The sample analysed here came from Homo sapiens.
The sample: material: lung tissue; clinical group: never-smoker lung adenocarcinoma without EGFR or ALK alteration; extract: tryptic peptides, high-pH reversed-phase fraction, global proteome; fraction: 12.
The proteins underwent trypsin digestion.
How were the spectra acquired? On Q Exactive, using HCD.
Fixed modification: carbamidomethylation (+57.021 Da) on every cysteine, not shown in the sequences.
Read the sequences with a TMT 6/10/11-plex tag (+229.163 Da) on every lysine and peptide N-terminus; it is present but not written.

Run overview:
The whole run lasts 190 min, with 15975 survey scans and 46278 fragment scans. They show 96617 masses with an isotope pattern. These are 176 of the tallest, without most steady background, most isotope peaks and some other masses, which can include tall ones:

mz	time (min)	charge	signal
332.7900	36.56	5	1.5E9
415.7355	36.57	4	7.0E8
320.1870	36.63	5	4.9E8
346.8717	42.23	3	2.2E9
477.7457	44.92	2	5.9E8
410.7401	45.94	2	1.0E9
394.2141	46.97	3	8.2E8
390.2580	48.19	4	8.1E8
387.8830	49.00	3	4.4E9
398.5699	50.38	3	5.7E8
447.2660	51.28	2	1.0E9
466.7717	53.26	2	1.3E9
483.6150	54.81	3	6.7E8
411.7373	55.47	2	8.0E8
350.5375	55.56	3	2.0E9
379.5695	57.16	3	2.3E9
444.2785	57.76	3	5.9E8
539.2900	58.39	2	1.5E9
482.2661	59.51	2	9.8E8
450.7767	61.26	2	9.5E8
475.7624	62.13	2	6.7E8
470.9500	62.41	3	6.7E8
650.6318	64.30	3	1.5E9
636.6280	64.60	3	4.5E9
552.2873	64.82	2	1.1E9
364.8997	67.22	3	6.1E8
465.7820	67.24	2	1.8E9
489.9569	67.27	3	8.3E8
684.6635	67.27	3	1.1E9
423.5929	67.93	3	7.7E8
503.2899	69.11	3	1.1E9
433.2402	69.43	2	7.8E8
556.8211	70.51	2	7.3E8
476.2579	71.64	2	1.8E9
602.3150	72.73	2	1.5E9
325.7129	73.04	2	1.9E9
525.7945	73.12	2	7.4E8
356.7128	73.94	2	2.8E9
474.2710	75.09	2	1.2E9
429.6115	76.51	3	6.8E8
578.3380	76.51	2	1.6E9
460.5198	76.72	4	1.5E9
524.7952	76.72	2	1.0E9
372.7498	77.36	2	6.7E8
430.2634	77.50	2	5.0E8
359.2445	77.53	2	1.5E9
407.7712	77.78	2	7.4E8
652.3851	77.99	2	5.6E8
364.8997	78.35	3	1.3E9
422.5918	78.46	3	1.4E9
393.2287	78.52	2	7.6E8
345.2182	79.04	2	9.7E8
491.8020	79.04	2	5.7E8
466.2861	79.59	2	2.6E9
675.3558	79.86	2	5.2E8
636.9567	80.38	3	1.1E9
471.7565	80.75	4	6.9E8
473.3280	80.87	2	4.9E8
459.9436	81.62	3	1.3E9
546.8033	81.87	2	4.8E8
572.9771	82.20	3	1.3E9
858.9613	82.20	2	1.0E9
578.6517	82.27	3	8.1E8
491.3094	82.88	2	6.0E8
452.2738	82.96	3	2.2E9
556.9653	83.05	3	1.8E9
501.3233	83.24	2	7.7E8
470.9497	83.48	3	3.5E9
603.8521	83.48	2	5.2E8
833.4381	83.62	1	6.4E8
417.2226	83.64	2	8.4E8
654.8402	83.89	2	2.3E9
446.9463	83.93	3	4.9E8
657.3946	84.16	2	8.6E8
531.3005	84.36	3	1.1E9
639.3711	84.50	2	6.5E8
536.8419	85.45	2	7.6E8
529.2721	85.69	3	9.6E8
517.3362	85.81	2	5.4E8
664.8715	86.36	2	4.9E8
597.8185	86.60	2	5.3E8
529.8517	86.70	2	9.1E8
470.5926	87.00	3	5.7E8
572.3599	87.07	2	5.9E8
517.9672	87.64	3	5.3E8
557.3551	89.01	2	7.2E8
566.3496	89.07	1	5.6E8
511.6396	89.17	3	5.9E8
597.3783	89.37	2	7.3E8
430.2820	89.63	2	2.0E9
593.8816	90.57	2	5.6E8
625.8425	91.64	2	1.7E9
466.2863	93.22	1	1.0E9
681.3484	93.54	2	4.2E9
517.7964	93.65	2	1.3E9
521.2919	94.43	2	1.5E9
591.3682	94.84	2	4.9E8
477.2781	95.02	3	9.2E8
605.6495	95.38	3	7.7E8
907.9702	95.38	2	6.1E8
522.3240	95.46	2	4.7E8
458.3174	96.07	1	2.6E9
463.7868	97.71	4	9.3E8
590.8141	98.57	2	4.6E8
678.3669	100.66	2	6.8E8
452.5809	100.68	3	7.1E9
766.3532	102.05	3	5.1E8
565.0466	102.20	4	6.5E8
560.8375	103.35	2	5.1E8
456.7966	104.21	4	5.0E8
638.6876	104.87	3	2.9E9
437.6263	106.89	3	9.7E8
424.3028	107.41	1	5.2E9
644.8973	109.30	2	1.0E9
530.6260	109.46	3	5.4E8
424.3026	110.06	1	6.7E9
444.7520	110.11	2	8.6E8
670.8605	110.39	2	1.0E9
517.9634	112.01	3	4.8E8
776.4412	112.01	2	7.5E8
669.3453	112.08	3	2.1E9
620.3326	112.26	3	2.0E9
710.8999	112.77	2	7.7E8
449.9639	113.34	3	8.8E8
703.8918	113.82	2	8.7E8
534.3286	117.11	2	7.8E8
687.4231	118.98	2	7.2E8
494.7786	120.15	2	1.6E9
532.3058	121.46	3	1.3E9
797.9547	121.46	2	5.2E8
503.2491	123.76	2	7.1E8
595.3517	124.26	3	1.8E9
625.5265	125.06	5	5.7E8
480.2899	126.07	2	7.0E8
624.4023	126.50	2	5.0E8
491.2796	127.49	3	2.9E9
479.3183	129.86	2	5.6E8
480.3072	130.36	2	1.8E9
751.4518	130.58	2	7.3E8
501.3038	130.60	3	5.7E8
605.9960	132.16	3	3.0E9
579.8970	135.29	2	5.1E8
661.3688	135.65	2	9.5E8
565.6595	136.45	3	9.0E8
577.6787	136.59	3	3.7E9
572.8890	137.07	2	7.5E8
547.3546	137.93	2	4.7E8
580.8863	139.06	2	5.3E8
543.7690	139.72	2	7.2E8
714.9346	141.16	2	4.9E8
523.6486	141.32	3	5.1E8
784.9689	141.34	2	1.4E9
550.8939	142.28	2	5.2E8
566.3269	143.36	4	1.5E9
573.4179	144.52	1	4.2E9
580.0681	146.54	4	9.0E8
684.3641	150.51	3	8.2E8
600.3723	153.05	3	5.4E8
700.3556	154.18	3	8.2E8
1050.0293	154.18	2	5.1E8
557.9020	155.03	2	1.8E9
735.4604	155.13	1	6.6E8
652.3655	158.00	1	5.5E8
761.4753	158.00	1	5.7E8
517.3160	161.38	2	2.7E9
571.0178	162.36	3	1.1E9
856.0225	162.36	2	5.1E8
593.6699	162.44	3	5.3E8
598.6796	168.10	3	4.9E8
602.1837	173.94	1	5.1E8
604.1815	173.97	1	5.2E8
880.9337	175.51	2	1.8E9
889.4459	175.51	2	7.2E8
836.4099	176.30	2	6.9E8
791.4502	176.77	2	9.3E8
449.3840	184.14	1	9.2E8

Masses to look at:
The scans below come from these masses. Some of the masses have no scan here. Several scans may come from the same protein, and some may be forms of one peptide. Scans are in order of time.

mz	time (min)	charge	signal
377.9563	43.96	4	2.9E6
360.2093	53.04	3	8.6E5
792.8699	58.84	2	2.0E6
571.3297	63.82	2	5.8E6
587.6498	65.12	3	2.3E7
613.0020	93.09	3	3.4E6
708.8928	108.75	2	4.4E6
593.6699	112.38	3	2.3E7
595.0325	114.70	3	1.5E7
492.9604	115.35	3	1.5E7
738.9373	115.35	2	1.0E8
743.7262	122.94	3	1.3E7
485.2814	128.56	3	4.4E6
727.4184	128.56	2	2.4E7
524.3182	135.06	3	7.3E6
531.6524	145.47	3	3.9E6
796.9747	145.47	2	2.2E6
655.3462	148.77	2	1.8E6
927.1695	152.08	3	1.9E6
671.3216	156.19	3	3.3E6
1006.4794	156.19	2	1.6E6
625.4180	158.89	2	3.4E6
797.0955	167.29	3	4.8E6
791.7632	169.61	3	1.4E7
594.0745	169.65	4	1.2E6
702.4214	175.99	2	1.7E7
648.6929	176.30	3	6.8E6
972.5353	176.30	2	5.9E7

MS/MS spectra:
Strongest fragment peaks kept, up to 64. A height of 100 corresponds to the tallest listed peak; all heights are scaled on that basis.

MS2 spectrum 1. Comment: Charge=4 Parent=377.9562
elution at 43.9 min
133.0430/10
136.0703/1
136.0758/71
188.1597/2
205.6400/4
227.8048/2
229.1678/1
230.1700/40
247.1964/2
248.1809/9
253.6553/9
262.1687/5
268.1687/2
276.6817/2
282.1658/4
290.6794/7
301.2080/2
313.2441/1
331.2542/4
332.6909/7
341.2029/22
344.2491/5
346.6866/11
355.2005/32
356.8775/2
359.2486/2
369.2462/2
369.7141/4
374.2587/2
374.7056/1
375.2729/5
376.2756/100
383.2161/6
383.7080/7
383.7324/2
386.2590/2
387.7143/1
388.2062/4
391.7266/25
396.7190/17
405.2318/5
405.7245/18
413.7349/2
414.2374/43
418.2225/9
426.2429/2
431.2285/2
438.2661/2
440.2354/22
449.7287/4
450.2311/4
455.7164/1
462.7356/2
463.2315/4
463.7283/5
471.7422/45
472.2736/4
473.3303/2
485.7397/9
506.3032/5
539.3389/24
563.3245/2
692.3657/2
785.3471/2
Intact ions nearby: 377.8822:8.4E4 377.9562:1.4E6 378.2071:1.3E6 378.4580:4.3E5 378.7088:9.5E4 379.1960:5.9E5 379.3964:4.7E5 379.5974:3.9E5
Ranking:
  RHGETCYK (prob. 99%)
Peak assignments: [(376.2756, "y1"), (539.3389, "y2"), (262.1687, "b2^2"), (290.6794, "b3^2"), (355.2005, "b4^2"), (405.7245, "b5^2"), (485.7397, "b6^2"), (359.2486, "y1-NH3"), (506.3032, "b2-NH3"), (253.6553, "b2-NH3^2"), (563.3245, "b3-NH3"), (282.1658, "b3-NH3^2"), (692.3657, "b4-NH3"), (346.6866, "b4-NH3^2"), (396.7190, "b5-H2O^2"), (133.0430, "imm. C(cam)"), (136.0758, "imm. Y"), (230.1700, "whole tag")]

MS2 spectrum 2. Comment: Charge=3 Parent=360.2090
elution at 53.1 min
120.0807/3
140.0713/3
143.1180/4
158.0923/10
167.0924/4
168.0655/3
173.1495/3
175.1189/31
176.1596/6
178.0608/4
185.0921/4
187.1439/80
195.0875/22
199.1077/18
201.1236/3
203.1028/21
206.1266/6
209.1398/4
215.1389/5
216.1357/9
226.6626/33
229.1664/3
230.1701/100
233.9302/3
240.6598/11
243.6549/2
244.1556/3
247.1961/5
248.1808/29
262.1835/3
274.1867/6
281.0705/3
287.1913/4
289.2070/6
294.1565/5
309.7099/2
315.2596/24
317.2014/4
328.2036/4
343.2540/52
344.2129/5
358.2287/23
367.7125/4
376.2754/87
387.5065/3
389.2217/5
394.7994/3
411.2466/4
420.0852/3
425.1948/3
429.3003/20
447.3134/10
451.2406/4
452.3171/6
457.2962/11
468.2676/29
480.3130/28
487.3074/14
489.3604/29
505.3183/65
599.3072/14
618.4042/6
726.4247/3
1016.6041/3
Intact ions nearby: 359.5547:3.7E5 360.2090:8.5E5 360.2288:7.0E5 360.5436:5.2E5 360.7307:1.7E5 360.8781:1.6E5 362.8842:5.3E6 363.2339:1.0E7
Ranking:
  LHMGHVR (prob. 99%)
Peak assignments: [(175.1189, "y1"), (274.1867, "y2"), (411.2466, "y3"), (206.1266, "y3^2"), (468.2676, "y4"), (599.3072, "y5"), (343.2540, "b1"), (480.3130, "b2"), (240.6598, "b2^2"), (158.0923, "y1-NH3"), (451.2406, "y4-NH3"), (315.2596, "a1"), (452.3171, "a2"), (294.1565, "internal-GHV"), (425.1948, "internal-MGHV"), (230.1701, "whole tag")]

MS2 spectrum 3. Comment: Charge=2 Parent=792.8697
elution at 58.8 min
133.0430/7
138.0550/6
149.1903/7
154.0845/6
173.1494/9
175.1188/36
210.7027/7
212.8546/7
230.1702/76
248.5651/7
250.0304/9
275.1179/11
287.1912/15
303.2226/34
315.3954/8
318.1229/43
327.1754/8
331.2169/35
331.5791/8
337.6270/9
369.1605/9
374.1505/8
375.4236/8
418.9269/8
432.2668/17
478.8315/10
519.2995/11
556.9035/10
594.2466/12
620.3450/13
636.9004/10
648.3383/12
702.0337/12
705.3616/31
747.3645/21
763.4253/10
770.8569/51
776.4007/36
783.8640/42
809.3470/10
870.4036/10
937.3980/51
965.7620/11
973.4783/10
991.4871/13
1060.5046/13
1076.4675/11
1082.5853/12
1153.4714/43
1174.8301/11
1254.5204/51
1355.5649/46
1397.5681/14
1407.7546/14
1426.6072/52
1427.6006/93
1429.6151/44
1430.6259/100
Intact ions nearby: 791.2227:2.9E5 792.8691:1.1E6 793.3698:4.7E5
Ranking:
  TTSEGATNCVCR (prob. 99%)
Peak assignments: [(175.1188, "y1"), (594.2466, "y4"), (809.3470, "y6"), (937.3980, "y8"), (1153.4714, "y10"), (1254.5204, "y11"), (331.2169, "b1"), (432.2668, "b2"), (519.2995, "b3"), (648.3383, "b4"), (705.3616, "b5"), (776.4007, "b6"), (991.4871, "b8"), (318.1229, "y2-NH3"), (973.4783, "b8-H2O"), (303.2226, "a1"), (620.3450, "a4"), (783.8640, "prec-H2O^2"), (374.1505, "internal-NCV"), (133.0430, "imm. C(cam)"), (230.1702, "whole tag")]

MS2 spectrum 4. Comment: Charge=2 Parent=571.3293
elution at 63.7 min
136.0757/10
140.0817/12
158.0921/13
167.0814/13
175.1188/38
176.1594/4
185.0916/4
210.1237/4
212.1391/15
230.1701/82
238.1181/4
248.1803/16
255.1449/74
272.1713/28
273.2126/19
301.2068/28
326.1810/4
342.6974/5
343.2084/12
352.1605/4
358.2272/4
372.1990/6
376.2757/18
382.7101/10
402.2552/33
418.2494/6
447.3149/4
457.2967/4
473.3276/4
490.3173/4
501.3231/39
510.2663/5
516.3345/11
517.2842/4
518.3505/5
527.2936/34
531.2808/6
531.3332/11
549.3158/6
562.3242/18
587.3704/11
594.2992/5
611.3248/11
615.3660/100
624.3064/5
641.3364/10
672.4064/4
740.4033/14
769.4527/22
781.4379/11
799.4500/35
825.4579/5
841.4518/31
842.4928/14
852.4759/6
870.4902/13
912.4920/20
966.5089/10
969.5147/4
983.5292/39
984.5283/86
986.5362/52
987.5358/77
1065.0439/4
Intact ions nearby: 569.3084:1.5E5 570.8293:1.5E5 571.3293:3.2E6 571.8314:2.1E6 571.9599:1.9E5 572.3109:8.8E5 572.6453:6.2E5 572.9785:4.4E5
Ranking:
  ATVNPSAPR (prob. 99%)
Peak assignments: [(175.1188, "y1"), (272.1713, "y2"), (343.2084, "y3"), (527.2936, "y5"), (641.3364, "y6"), (740.4033, "y7"), (841.4518, "y8"), (301.2068, "b1"), (402.2552, "b2"), (501.3231, "b3"), (615.3660, "b4"), (799.4500, "b6"), (870.4902, "b7"), (158.0921, "y1-NH3"), (255.1449, "y2-NH3"), (326.1810, "y3-NH3"), (510.2663, "y5-NH3"), (624.3064, "y6-NH3"), (781.4379, "b6-H2O"), (852.4759, "b7-H2O"), (273.2126, "a1"), (473.3276, "a3"), (587.3704, "a4"), (842.4928, "a7"), (562.3242, "prec-H2O^2"), (167.0814, "internal-PS-H2O"), (185.0916, "internal-PS"), (230.1701, "whole tag")]

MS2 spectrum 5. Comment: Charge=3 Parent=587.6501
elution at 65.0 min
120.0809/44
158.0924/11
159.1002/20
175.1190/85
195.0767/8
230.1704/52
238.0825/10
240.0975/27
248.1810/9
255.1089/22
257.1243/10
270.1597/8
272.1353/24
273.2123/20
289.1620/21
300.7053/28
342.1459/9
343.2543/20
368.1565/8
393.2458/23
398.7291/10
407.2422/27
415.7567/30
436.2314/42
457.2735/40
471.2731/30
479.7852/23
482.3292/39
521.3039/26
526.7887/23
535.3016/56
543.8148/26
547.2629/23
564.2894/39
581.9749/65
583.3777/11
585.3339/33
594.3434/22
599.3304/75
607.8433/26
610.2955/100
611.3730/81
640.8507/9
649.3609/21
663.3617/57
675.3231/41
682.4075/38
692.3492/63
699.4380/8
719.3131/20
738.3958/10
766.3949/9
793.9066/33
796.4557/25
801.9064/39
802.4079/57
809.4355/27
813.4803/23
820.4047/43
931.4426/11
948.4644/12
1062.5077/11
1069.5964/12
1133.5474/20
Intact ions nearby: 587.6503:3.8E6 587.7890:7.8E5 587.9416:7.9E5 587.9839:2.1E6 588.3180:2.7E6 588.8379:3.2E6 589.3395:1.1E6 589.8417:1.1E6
Ranking:
  LREANQQQQFNR (prob. 99%)
Peak assignments: [(175.1190, "y1"), (289.1620, "y2"), (436.2314, "y3"), (564.2894, "y4"), (692.3492, "y5"), (820.4047, "y6"), (948.4644, "y7"), (1062.5077, "y8"), (1133.5474, "y9"), (343.2543, "b1"), (699.4380, "b4"), (813.4803, "b5"), (407.2422, "b5^2"), (471.2731, "b6^2"), (1069.5964, "b7"), (535.3016, "b7^2"), (599.3304, "b8^2"), (663.3617, "b9^2"), (158.0924, "y1-NH3"), (272.1353, "y2-NH3"), (547.2629, "y4-NH3"), (675.3231, "y5-NH3"), (931.4426, "y7-NH3"), (482.3292, "b2-NH3"), (611.3730, "b3-NH3"), (682.4075, "b4-NH3"), (796.4557, "b5-NH3"), (398.7291, "b5-NH3^2"), (526.7887, "b7-NH3^2"), (581.9749, "prec-NH3^3"), (257.1243, "internal-QQ"), (120.0809, "imm. F"), (230.1704, "whole tag")]

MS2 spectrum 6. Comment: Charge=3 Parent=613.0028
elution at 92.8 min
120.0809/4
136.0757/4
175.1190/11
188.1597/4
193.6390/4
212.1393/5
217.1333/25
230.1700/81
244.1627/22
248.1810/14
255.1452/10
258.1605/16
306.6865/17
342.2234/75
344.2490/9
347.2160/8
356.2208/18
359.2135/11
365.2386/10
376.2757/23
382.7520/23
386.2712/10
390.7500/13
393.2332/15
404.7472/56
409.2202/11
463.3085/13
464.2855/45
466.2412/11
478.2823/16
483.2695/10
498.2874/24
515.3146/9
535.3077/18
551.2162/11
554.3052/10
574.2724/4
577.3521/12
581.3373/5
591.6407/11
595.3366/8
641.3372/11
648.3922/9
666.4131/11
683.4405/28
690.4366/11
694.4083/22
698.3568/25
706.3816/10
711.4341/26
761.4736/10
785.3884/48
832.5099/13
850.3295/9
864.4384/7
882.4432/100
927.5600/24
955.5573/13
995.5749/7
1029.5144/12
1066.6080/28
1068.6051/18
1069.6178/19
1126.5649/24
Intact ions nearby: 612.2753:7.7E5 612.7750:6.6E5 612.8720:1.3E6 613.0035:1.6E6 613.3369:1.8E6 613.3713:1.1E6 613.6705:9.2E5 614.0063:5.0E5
Ranking:
  REPVPFPSGSAGPGPR (prob. 99%)
Peak assignments: [(175.1190, "y1"), (483.2695, "y5"), (554.3052, "y6"), (641.3372, "y7"), (698.3568, "y8"), (785.3884, "y9"), (882.4432, "y10"), (1029.5144, "y11"), (1126.5649, "y12"), (386.2712, "b1"), (193.6390, "b1^2"), (515.3146, "b2"), (258.1605, "b2^2"), (306.6865, "b3^2"), (711.4341, "b4"), (356.2208, "b4^2"), (404.7472, "b5^2"), (955.5573, "b6"), (478.2823, "b6^2"), (706.3816, "b12^2"), (255.1452, "y2-NH3"), (409.2202, "y4-NH3"), (466.2412, "y5-NH3"), (864.4384, "y10-H2O"), (498.2874, "b2-NH3"), (595.3366, "b3-NH3"), (694.4083, "b4-NH3"), (347.2160, "b4-H2O^2"), (683.4405, "a4"), (927.5600, "a6"), (120.0809, "imm. F"), (230.1700, "whole tag")]

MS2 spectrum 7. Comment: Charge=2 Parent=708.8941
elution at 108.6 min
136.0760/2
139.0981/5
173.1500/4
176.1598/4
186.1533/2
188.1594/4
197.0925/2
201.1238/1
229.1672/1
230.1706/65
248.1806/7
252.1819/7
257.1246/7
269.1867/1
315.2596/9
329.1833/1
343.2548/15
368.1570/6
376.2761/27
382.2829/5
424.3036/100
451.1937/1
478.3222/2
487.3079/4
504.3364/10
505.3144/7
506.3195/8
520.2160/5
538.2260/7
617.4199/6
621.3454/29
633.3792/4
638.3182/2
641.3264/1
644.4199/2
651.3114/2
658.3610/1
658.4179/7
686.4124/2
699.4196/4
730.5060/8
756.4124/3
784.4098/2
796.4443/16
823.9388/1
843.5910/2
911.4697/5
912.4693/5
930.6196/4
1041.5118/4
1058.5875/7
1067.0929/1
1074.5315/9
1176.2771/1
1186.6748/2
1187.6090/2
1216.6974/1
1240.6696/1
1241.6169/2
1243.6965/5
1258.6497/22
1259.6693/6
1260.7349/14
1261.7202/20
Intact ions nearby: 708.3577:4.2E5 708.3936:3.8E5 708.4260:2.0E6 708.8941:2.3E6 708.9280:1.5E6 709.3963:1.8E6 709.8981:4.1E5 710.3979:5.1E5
Ranking:
  LYDYQEK (prob. 99%)
Peak assignments: [(376.2761, "y1"), (505.3144, "y2"), (633.3792, "y3"), (796.4443, "y4"), (911.4697, "y5"), (1074.5315, "y6"), (343.2548, "b1"), (506.3195, "b2"), (621.3454, "b3"), (784.4098, "b4"), (912.4693, "b5"), (1041.5118, "b6"), (487.3079, "y2-H2O"), (315.2596, "a1"), (478.3222, "a2"), (756.4124, "a4"), (136.0760, "imm. Y"), (230.1706, "whole tag")]

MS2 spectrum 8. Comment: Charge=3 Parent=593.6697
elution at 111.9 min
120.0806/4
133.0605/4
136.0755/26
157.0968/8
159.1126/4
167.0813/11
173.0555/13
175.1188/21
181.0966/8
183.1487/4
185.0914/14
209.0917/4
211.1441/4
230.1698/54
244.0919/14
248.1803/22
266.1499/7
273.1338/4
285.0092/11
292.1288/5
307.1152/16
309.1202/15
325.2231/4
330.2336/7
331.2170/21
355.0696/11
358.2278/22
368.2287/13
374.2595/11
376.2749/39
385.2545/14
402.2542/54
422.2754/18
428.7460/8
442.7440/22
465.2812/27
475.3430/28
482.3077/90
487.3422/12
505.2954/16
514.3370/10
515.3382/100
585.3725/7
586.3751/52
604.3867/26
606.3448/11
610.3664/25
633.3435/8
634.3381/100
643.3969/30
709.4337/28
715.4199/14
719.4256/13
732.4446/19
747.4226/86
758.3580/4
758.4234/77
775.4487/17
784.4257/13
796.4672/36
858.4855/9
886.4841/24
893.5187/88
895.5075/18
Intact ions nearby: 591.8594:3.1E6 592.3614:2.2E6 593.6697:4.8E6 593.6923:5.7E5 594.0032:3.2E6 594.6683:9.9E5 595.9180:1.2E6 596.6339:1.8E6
Ranking: unknown

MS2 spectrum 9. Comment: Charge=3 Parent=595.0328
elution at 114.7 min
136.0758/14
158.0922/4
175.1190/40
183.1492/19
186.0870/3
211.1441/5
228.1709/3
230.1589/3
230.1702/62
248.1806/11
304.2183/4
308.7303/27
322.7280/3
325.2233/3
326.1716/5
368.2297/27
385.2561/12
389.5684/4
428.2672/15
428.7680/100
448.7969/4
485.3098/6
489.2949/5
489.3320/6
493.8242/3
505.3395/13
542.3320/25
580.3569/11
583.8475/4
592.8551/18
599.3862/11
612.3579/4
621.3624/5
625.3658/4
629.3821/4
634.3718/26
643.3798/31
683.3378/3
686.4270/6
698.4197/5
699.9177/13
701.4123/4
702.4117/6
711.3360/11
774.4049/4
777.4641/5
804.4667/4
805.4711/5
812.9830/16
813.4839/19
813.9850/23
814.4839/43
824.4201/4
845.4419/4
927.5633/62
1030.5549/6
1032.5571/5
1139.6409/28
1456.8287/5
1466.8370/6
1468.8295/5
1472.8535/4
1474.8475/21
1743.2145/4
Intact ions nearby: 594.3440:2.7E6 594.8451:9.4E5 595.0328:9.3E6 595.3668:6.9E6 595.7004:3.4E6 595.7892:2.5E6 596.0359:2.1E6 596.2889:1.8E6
Ranking:
  GKPDLNTTLPIR (prob. 99%)
Peak assignments: [(175.1190, "y1"), (385.2561, "y3"), (599.3862, "y5"), (814.4839, "y7"), (927.5633, "y8"), (1139.6409, "y10"), (322.7280, "b2^2"), (428.7680, "b4^2"), (485.3098, "b5^2"), (542.3320, "b6^2"), (592.8551, "b7^2"), (643.3798, "b8^2"), (699.9177, "b9^2"), (158.0922, "y1-NH3"), (368.2297, "y3-NH3"), (583.8475, "b7-H2O^2"), (634.3718, "b8-H2O^2"), (183.1492, "internal-LP-CO"), (211.1441, "internal-LP"), (326.1716, "internal-PDL"), (230.1702, "whole tag")]

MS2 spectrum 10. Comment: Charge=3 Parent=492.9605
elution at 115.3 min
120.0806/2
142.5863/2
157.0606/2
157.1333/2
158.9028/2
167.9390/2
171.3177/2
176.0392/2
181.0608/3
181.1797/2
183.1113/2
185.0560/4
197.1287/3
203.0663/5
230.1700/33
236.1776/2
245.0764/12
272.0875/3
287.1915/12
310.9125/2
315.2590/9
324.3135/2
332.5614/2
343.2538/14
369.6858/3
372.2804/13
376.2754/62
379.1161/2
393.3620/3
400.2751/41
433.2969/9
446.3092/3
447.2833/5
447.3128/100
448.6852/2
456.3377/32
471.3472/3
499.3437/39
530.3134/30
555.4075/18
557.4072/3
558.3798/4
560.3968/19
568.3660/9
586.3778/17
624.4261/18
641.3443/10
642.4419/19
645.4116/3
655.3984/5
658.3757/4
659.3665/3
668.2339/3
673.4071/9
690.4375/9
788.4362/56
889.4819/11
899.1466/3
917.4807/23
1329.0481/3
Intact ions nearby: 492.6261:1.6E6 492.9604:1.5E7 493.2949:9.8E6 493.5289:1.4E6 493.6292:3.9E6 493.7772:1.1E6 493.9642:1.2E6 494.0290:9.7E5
Ranking:
  GLVSSDELAK (prob. 99%)
Peak assignments: [(376.2754, "y1"), (447.3128, "y2"), (560.3968, "y3"), (287.1915, "b1"), (400.2751, "b2"), (499.3437, "b3"), (586.3778, "b4"), (673.4071, "b5"), (788.4362, "b6"), (917.4807, "b7"), (568.3660, "b4-H2O"), (655.3984, "b5-H2O"), (372.2804, "a2"), (471.3472, "a3"), (558.3798, "a4"), (645.4116, "a5"), (889.4819, "a7"), (185.0560, "internal-SD-H2O"), (203.0663, "internal-SD"), (245.0764, "internal-DE"), (230.1700, "whole tag")]

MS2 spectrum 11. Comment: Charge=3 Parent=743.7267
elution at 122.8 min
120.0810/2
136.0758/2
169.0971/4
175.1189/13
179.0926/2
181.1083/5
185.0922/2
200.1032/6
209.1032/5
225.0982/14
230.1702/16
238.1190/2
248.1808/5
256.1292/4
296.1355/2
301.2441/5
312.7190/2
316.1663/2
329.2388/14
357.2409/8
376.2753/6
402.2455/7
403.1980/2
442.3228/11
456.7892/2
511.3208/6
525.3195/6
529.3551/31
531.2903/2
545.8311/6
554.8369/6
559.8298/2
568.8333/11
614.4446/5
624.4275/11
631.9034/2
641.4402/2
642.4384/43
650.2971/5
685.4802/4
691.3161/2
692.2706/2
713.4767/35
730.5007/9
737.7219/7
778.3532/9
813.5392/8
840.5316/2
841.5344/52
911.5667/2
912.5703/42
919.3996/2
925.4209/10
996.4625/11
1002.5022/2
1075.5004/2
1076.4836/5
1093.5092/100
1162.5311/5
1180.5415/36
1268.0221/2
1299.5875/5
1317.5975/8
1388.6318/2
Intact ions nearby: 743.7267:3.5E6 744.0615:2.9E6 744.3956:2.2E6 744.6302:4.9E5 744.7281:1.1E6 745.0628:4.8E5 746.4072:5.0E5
Ranking:
  VLSIAQAHSPAFSCEQVR (prob. 99%)
Peak assignments: [(175.1189, "y1"), (402.2455, "y3"), (531.2903, "y4"), (691.3161, "y5"), (778.3532, "y6"), (925.4209, "y7"), (996.4625, "y8"), (1093.5092, "y9"), (1180.5415, "y10"), (1317.5975, "y11"), (1388.6318, "y12"), (329.2388, "b1"), (442.3228, "b2"), (529.3551, "b3"), (642.4384, "b4"), (713.4767, "b5"), (841.5344, "b6"), (912.5703, "b7"), (525.3195, "b8^2"), (568.8333, "b9^2"), (1075.5004, "y9-H2O"), (1076.4836, "y9-NH3"), (1162.5311, "y10-H2O"), (1299.5875, "y11-H2O"), (650.2971, "y11-H2O^2"), (624.4275, "b4-H2O"), (559.8298, "b9-H2O^2"), (301.2441, "a1"), (614.4446, "a4"), (685.4802, "a5"), (813.5392, "a6"), (737.7219, "prec-H2O^3"), (169.0971, "internal-PA"), (181.1083, "internal-AH-CO"), (185.0922, "internal-SP"), (200.1032, "internal-AQ"), (209.1032, "internal-AH"), (225.0982, "internal-HS"), (238.1190, "internal-SPA-H2O"), (256.1292, "internal-SPA"), (296.1355, "internal-AHS"), (316.1663, "internal-PAF"), (403.1980, "internal-SPAF"), (692.2706, "internal-PAFSCE"), (120.0810, "imm. F"), (230.1702, "whole tag")]

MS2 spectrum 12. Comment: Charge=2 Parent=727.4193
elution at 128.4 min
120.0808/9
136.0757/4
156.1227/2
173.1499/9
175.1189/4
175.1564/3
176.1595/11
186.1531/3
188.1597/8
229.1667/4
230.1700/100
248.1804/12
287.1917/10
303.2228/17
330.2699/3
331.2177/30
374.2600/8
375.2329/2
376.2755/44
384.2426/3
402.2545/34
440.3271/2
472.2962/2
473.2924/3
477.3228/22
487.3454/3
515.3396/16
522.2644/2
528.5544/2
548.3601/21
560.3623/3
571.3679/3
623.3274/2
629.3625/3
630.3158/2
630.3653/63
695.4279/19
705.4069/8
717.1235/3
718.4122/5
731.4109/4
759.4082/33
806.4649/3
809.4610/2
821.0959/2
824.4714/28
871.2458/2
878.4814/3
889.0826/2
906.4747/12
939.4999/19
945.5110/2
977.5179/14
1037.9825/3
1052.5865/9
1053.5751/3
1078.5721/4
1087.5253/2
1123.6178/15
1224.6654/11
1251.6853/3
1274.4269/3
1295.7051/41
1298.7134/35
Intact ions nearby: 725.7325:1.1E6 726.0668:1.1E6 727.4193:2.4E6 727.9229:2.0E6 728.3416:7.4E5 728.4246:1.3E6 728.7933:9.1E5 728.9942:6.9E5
Ranking:
  TALDEFATK (prob. 99%)
Peak assignments: [(376.2755, "y1"), (477.3228, "y2"), (548.3601, "y3"), (695.4279, "y4"), (824.4714, "y5"), (939.4999, "y6"), (1052.5865, "y7"), (1123.6178, "y8"), (331.2177, "b1"), (402.2545, "b2"), (515.3396, "b3"), (630.3653, "b4"), (759.4082, "b5"), (906.4747, "b6"), (977.5179, "b7"), (806.4649, "y5-H2O"), (384.2426, "b2-H2O"), (303.2228, "a1"), (374.2600, "a2"), (487.3454, "a3"), (731.4109, "a5"), (878.4814, "a6"), (718.4122, "prec-H2O^2"), (120.0808, "imm. F"), (230.1700, "whole tag")]

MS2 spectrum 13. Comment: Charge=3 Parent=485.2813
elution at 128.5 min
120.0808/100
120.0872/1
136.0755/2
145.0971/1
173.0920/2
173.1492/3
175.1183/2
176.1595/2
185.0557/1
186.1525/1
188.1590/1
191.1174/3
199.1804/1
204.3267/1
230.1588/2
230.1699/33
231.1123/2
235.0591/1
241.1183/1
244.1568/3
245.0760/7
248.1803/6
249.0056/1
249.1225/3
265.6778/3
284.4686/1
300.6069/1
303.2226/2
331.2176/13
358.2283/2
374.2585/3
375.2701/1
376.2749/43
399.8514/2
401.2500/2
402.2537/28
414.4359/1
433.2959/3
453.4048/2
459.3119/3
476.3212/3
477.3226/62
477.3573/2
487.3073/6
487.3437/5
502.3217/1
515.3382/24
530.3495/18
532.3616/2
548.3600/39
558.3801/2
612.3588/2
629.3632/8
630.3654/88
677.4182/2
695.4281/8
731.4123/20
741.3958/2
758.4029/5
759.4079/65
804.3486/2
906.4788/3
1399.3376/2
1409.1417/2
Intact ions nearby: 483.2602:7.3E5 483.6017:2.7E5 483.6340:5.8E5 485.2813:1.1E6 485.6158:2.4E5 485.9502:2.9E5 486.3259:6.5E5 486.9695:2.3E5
The same neutral mass as scan 12, at another charge and at about the same time. Shared peaks include scan 12's b3, b4, b5, b6, y1, y2, y3 and y4.
Ranking:
  TALDEFATK (prob. 99%)
Peak assignments: [(376.2749, "y1"), (477.3226, "y2"), (548.3600, "y3"), (695.4281, "y4"), (331.2176, "b1"), (402.2537, "b2"), (515.3382, "b3"), (630.3654, "b4"), (759.4079, "b5"), (906.4788, "b6"), (459.3119, "y2-H2O"), (230.1588, "y2-H2O^2"), (530.3495, "y3-H2O"), (265.6778, "y3-H2O^2"), (677.4182, "y4-H2O"), (612.3588, "b4-H2O"), (741.3958, "b5-H2O"), (303.2226, "a1"), (374.2585, "a2"), (487.3437, "a3"), (731.4123, "a5"), (145.0971, "internal-AT-CO"), (173.0920, "internal-AT"), (245.0760, "internal-DE"), (120.0808, "imm. F"), (230.1699, "whole tag")]

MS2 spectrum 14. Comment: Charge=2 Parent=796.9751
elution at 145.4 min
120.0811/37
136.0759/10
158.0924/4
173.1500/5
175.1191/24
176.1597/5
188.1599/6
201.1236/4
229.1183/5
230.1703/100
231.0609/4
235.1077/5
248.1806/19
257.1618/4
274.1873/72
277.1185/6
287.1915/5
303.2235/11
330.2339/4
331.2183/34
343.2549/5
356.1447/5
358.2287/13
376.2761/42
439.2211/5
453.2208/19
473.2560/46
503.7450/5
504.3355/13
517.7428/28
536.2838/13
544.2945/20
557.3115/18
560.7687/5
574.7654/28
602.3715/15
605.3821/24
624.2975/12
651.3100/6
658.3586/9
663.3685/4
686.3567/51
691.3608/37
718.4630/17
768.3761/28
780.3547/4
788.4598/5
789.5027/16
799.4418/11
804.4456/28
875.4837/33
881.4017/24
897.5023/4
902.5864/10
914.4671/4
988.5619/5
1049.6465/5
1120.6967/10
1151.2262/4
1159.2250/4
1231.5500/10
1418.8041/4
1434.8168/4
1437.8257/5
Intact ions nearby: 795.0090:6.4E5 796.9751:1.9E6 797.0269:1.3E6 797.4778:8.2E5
Ranking:
  QDAFLALTQK (prob. 99%)
Peak assignments: [(376.2761, "y1"), (504.3355, "y2"), (605.3821, "y3"), (718.4630, "y4"), (789.5027, "y5"), (902.5864, "y6"), (1049.6465, "y7"), (1120.6967, "y8"), (358.2287, "b1"), (473.2560, "b2"), (544.2945, "b3"), (691.3608, "b4"), (804.4456, "b5"), (875.4837, "b6"), (988.5619, "b7"), (330.2339, "a1"), (663.3685, "a4"), (788.4598, "prec-NH3^2"), (120.0811, "imm. F"), (230.1703, "whole tag")]
Looks chimeric with: TPEELDDSDFETEDFDVR (3+, m/z 796.69): y1 175.1191, y2 274.1873, y4 536.2838, b3 557.3115, y5 651.3100, b4 686.3567, y6 780.3547, b5 799.4418, y7 881.4017, b6 914.4671, b9 1231.5500

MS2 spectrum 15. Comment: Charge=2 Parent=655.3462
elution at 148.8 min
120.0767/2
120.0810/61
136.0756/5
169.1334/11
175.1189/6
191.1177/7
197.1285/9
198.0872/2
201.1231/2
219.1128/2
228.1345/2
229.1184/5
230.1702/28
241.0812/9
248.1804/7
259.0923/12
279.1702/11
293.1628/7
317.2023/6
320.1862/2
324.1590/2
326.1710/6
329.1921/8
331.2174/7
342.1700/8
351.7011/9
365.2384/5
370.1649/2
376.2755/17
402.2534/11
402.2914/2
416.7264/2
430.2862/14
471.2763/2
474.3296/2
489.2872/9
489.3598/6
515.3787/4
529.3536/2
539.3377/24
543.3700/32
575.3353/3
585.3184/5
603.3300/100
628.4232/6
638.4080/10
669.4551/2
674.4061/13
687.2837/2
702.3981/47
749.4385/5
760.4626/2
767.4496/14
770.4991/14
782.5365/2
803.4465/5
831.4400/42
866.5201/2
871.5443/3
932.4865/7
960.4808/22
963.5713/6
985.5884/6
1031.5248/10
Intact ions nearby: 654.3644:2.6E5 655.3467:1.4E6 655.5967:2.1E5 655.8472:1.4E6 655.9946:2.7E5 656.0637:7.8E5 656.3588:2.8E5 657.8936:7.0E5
Ranking:
  TASNVEEAFI (prob. 99%)
Peak assignments: [(279.1702, "y2"), (331.2174, "b1"), (402.2534, "b2"), (489.2872, "b3"), (603.3300, "b4"), (702.3981, "b5"), (831.4400, "b6"), (960.4808, "b7"), (1031.5248, "b8"), (471.2763, "b3-H2O"), (585.3184, "b4-H2O"), (575.3353, "a4"), (674.4061, "a5"), (803.4465, "a6"), (932.4865, "a7"), (191.1177, "internal-AF-CO"), (201.1231, "internal-VE-CO"), (219.1128, "internal-AF"), (229.1184, "internal-VE"), (241.0812, "internal-EE-H2O"), (259.0923, "internal-EE"), (120.0810, "imm. F"), (230.1702, "whole tag")]

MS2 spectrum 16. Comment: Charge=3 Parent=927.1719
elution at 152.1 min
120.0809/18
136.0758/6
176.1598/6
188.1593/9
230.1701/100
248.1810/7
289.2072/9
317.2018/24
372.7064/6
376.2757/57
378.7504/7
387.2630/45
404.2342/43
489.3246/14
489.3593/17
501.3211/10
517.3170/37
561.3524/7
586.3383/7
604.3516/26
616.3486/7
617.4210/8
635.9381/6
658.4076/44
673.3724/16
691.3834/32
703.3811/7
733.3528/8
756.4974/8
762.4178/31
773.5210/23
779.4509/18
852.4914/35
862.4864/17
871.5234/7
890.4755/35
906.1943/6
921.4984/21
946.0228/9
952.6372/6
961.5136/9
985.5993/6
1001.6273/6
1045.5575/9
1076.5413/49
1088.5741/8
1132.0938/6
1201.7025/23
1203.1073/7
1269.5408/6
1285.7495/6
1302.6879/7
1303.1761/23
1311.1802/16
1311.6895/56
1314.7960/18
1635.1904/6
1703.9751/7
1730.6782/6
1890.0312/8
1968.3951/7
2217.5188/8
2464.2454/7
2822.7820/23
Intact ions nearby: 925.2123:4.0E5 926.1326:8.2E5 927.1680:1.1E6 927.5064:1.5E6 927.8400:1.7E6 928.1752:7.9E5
Ranking:
  SSLSSAQADFNQLAELDRQIK (prob. 99%)
Peak assignments: [(376.2757, "y1"), (489.3593, "y2"), (617.4210, "y3"), (773.5210, "y4"), (387.2630, "y4^2"), (1001.6273, "y6"), (501.3211, "y6^2"), (1201.7025, "y8"), (1314.7960, "y9"), (1703.9751, "y12"), (852.4914, "y12^2"), (1890.0312, "y14"), (1088.5741, "y17^2"), (1132.0938, "y18^2"), (317.2018, "b1"), (404.2342, "b2"), (517.3170, "b3"), (604.3516, "b4"), (691.3834, "b5"), (762.4178, "b6"), (890.4755, "b7"), (961.5136, "b8"), (1076.5413, "b9"), (756.4974, "y4-NH3"), (378.7504, "y4-NH3^2"), (871.5234, "y5-NH3"), (586.3383, "b4-H2O"), (673.3724, "b5-H2O"), (289.2072, "a1"), (489.3246, "a3"), (862.4864, "a7"), (921.4984, "prec-NH3^3"), (120.0809, "imm. F"), (230.1701, "whole tag")]

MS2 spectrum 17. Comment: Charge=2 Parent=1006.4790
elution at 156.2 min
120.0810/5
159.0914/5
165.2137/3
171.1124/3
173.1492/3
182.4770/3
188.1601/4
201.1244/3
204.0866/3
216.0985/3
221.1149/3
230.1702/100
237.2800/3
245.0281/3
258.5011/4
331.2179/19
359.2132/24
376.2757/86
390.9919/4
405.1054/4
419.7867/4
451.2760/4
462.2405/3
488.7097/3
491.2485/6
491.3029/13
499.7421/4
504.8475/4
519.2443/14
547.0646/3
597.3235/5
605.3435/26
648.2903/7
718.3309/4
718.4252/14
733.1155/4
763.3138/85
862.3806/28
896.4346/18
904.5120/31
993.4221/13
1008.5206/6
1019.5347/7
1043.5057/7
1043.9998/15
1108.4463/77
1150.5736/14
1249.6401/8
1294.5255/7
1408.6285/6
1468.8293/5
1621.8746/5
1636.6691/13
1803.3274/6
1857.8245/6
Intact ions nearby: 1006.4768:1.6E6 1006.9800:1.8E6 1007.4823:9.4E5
Ranking:
  ECEDVMDWINDK (prob. 99%)
Peak assignments: [(376.2757, "y1"), (491.3029, "y2"), (605.3435, "y3"), (718.4252, "y4"), (904.5120, "y5"), (1019.5347, "y6"), (1150.5736, "y7"), (1249.6401, "y8"), (359.2132, "b1"), (519.2443, "b2"), (648.2903, "b3"), (763.3138, "b4"), (862.3806, "b5"), (993.4221, "b6"), (1108.4463, "b7"), (1294.5255, "b8"), (1636.6691, "b11"), (331.2179, "a1"), (491.2485, "a2"), (405.1054, "internal-CED"), (159.0914, "imm. W"), (230.1702, "whole tag")]

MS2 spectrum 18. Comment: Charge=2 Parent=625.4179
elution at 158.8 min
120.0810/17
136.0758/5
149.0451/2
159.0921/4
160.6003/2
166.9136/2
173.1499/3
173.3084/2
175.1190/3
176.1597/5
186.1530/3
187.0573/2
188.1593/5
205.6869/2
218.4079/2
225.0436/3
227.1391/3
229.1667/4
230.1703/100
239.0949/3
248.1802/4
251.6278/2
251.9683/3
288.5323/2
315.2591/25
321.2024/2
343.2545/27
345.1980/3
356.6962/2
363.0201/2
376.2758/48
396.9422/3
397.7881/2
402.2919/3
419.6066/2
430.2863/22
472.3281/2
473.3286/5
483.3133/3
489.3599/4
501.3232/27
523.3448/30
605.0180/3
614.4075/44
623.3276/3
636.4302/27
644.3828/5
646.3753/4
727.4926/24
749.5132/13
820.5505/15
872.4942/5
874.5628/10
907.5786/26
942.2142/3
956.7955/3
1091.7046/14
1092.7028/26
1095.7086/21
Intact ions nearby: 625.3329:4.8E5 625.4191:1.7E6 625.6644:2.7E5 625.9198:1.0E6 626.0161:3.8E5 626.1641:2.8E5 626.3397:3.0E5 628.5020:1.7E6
Ranking:
  LSALLFK (prob. 65%)
  LSAILFK (prob. 30%)
Leucine and isoleucine cannot be told apart here.
Peak assignments (first sequence): [(376.2758, "y1"), (523.3448, "y2"), (636.4302, "y3"), (749.5132, "y4"), (820.5505, "y5"), (907.5786, "y6"), (343.2545, "b1"), (430.2863, "b2"), (501.3232, "b3"), (614.4075, "b4"), (727.4926, "b5"), (874.5628, "b6"), (483.3133, "b3-H2O"), (315.2591, "a1"), (402.2919, "a2"), (473.3286, "a3"), (120.0810, "imm. F"), (230.1703, "whole tag")]

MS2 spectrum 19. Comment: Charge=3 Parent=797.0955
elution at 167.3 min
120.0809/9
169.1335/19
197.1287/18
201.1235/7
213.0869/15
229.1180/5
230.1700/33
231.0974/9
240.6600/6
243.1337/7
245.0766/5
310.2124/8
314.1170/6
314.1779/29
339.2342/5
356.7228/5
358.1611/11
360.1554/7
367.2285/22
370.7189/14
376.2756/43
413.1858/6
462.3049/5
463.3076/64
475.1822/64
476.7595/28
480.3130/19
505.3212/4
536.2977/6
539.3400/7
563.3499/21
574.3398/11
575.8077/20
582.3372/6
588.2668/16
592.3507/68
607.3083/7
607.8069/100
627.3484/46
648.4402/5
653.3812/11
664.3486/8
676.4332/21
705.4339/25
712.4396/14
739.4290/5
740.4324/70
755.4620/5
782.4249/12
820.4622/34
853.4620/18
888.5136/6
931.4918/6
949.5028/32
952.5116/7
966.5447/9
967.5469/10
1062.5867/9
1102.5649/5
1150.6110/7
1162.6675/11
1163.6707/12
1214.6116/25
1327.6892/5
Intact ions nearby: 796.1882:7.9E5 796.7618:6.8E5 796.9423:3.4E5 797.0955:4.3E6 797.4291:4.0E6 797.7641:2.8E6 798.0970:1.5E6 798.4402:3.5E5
Ranking:
  HLM[Oxidation]LPDFDLLEDIESK (prob. 99%)
Peak assignments: [(376.2756, "y1"), (463.3076, "y2"), (592.3507, "y3"), (705.4339, "y4"), (820.4622, "y5"), (949.5028, "y6"), (1062.5867, "y7"), (367.2285, "b1"), (480.3130, "b2"), (240.6600, "b2^2"), (627.3484, "b3"), (314.1779, "b3^2"), (740.4324, "b4"), (370.7189, "b4^2"), (952.5116, "b6"), (476.7595, "b6^2"), (1214.6116, "b8"), (607.8069, "b8^2"), (1327.6892, "b9"), (664.3486, "b9^2"), (574.3398, "y3-H2O"), (931.4918, "y6-H2O"), (462.3049, "b2-H2O"), (563.3499, "b3-CH4SO"), (676.4332, "b4-CH4SO"), (888.5136, "b6-CH4SO"), (1150.6110, "b8-CH4SO"), (339.2342, "a1"), (712.4396, "a4"), (201.1235, "internal-DL-CO"), (213.0869, "internal-PD"), (229.1180, "internal-DL"), (243.1337, "internal-LE"), (245.0766, "internal-ED"), (358.1611, "internal-LED"), (360.1554, "internal-PDF"), (475.1822, "internal-PDFD"), (588.2668, "internal-PDFDL"), (120.0809, "imm. F"), (230.1700, "whole tag")]

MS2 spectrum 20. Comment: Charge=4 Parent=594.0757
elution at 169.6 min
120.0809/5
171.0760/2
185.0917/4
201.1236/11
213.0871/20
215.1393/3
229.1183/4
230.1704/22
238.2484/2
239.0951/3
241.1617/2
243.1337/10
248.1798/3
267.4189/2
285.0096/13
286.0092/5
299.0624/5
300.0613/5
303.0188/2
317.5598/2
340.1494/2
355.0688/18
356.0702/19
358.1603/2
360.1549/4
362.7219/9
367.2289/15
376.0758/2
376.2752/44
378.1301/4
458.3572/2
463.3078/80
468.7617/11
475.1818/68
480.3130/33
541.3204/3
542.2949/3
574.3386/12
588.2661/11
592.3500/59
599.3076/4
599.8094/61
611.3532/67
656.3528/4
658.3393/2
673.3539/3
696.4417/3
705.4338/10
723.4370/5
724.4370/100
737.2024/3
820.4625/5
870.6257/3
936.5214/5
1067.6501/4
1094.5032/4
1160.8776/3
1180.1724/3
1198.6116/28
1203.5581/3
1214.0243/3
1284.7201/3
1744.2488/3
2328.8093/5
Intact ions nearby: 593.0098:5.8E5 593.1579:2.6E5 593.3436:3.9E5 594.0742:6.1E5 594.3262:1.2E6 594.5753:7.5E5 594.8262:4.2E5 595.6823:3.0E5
Compared with scan 19, the neutral mass is about 15.99 Da lighter. Recurring here: that scan's b1, b2, y1, y2, y3, y4 and y5. Moved by the same mass, divided by the ion's charge: scan 19's b3 to 611.3532, b4 to 724.4370, b4^2 to 362.7219, b6 to 936.5214, b6^2 to 468.7617.
Ranking:
  HLMLPDFDLLEDIESK (prob. 99%)
Peak assignments: [(376.2752, "y1"), (463.3078, "y2"), (592.3500, "y3"), (705.4338, "y4"), (820.4625, "y5"), (367.2289, "b1"), (480.3130, "b2"), (611.3532, "b3"), (724.4370, "b4"), (362.7219, "b4^2"), (936.5214, "b6"), (468.7617, "b6^2"), (542.2949, "b7^2"), (1198.6116, "b8"), (599.8094, "b8^2"), (656.3528, "b9^2"), (574.3386, "y3-H2O"), (696.4417, "a4"), (185.0917, "internal-PD-CO"), (201.1236, "internal-DL-CO"), (213.0871, "internal-PD"), (215.1393, "internal-LE-CO"), (229.1183, "internal-DL"), (243.1337, "internal-LE"), (340.1494, "internal-LED-H2O"), (358.1603, "internal-LED"), (360.1549, "internal-PDF"), (378.1301, "internal-DFD"), (475.1818, "internal-PDFD"), (588.2661, "internal-PDFDL"), (120.0809, "imm. F"), (230.1704, "whole tag")]

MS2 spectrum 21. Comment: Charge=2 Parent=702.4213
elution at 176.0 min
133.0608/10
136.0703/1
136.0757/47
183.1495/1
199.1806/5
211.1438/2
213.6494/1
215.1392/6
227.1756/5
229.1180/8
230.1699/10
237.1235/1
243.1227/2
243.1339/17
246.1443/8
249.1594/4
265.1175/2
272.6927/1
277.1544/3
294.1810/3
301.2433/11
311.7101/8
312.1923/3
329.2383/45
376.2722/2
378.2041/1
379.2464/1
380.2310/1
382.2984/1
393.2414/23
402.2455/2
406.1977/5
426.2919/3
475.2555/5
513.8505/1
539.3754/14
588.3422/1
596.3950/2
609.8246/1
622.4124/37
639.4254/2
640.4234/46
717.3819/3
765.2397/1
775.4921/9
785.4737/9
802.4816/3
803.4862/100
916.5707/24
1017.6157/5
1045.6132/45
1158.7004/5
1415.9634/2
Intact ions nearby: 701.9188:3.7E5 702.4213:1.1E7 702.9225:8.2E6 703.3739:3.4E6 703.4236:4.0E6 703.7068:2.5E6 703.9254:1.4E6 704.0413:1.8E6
Ranking:
  VPITYLELLN (prob. 99%)
Peak assignments: [(133.0608, "y1"), (246.1443, "y2"), (329.2383, "b1"), (426.2919, "b2"), (539.3754, "b3"), (640.4234, "b4"), (803.4862, "b5"), (916.5707, "b6"), (1045.6132, "b7"), (1158.7004, "b8"), (229.1180, "y2-NH3"), (622.4124, "b4-H2O"), (785.4737, "b5-H2O"), (301.2433, "a1"), (775.4921, "a5"), (1017.6157, "a7"), (183.1495, "internal-PI-CO"), (199.1806, "internal-LL-CO"), (211.1438, "internal-PI"), (215.1392, "internal-IT"), (227.1756, "internal-LL"), (237.1235, "internal-TY-CO"), (243.1339, "internal-LE"), (249.1594, "internal-YL-CO"), (265.1175, "internal-TY"), (277.1544, "internal-YL"), (294.1810, "internal-PIT-H2O"), (312.1923, "internal-PIT"), (378.2041, "internal-ITY"), (406.1977, "internal-YLE"), (475.2555, "internal-PITY"), (588.3422, "internal-PITYL"), (717.3819, "internal-PITYLE"), (136.0757, "imm. Y"), (230.1699, "whole tag")]

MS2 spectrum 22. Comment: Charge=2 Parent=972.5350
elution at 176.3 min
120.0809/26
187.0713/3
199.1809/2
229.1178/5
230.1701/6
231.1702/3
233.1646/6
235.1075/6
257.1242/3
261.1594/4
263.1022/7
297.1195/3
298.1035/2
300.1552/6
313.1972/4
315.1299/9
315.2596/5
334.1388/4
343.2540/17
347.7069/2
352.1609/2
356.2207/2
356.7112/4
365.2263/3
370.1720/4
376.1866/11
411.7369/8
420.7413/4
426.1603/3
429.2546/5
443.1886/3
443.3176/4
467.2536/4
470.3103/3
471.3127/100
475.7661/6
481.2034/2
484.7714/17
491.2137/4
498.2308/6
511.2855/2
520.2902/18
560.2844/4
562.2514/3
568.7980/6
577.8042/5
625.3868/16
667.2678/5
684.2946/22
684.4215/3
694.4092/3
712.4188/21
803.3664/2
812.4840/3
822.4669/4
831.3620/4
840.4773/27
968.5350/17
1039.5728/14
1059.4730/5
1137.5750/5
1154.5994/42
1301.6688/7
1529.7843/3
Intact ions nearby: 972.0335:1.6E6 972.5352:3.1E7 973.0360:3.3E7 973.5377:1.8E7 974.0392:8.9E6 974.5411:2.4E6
Ranking:
  IQPGSQQADFLDALIV (prob. 99%)
Peak assignments: [(231.1702, "y2"), (343.2540, "b1"), (471.3127, "b2"), (625.3868, "b4"), (712.4188, "b5"), (840.4773, "b6"), (968.5350, "b7"), (1039.5728, "b8"), (1154.5994, "b9"), (1301.6688, "b10"), (1529.7843, "b12"), (694.4092, "b5-H2O"), (822.4669, "b6-H2O"), (1137.5750, "b9-NH3"), (315.2596, "a1"), (443.3176, "a2"), (684.4215, "a5"), (812.4840, "a6"), (187.0713, "internal-AD"), (229.1178, "internal-LD"), (233.1646, "internal-FL-CO"), (235.1075, "internal-DF-CO"), (257.1242, "internal-QQ"), (261.1594, "internal-FL"), (263.1022, "internal-DF"), (300.1552, "internal-LDA"), (315.1299, "internal-QAD"), (334.1388, "internal-ADF"), (370.1720, "internal-QPGS"), (376.1866, "internal-DFL"), (443.1886, "internal-QQAD"), (491.2137, "internal-DFLD"), (498.2308, "internal-PGSQQ"), (120.0809, "imm. F"), (230.1701, "whole tag")]

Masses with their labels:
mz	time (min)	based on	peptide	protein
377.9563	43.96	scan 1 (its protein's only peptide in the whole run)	RHGETCYK	LY75 (rests on one peptide)
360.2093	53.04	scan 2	LHMGHVR	LARS2
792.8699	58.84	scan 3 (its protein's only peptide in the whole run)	TTSEGATNCVCR	EPHB2 (rests on one peptide)
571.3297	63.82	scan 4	ATVNPSAPR	CD14
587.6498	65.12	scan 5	LREANQQQQFNR	SPTAN1
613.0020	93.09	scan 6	REPVPFPSGSAGPGPR	MBD2
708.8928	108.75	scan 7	LYDYQEK	SPTAN1
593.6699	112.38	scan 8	unknown	-
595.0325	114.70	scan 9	GKPDLNTTLPIR	MBD2
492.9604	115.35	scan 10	GLVSSDELAK	SPTAN1
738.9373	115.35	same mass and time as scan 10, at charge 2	GLVSSDELAK	SPTAN1
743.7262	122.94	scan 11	VLSIAQAHSPAFSCEQVR	CD14
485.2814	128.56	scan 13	TALDEFATK	SPTAN1
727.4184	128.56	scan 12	TALDEFATK	SPTAN1
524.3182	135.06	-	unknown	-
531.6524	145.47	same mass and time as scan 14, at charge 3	QDAFLALTQK	LARS2
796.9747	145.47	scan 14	QDAFLALTQK	LARS2
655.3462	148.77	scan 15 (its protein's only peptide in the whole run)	TASNVEEAFI	RAB2A (rests on one peptide)
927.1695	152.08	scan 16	SSLSSAQADFNQLAELDRQIK	SPTAN1
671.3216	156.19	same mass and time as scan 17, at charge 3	ECEDVMDWINDK	SPTAN1
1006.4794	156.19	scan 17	ECEDVMDWINDK	SPTAN1
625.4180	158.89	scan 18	LSALLFK (I or L uncertain)	BPTF (or a close relative)
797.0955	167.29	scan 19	HLM[Oxidation]LPDFDLLEDIESK	XRCC5
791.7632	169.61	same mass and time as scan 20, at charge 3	HLMLPDFDLLEDIESK	XRCC5
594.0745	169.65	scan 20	HLMLPDFDLLEDIESK	XRCC5
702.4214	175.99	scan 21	VPITYLELLN	SH3GLB1
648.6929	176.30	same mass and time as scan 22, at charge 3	IQPGSQQADFLDALIV	XRCC5
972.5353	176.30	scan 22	IQPGSQQADFLDALIV	XRCC5

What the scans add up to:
- Scans 2 and 14: 2 peptides of Leucine--tRNA ligase, mitochondrial (LARS2, Q15031). These scans cover residues 97-103 and 420-429 of its 903 residues.
- Scans 4 and 11: 2 peptides of Monocyte differentiation antigen CD14 (CD14, P08571). These scans cover residues 174-191 and 263-271 of its 375 residues.
- Scans 5, 7, 10, 12, 13, 16 and 17: 6 peptides of Spectrin alpha chain, non-erythrocytic 1 (SPTAN1, Q13813). These scans cover residues 157-168, 524-532, 674-685, 975-981, 1360-1369 and 2138-2158 of its 2472 residues.
- Scans 6 and 9: 2 peptides of Methyl-CpG-binding domain protein 2 (MBD2, Q9UBB5). These scans cover residues 124-139 and 235-246 of its 411 residues.
- Scans 19, 20 and 22: 2 peptides of X-ray repair cross-complementing protein 5 (XRCC5, P13010). These scans cover residues 82-113 of its 732 residues.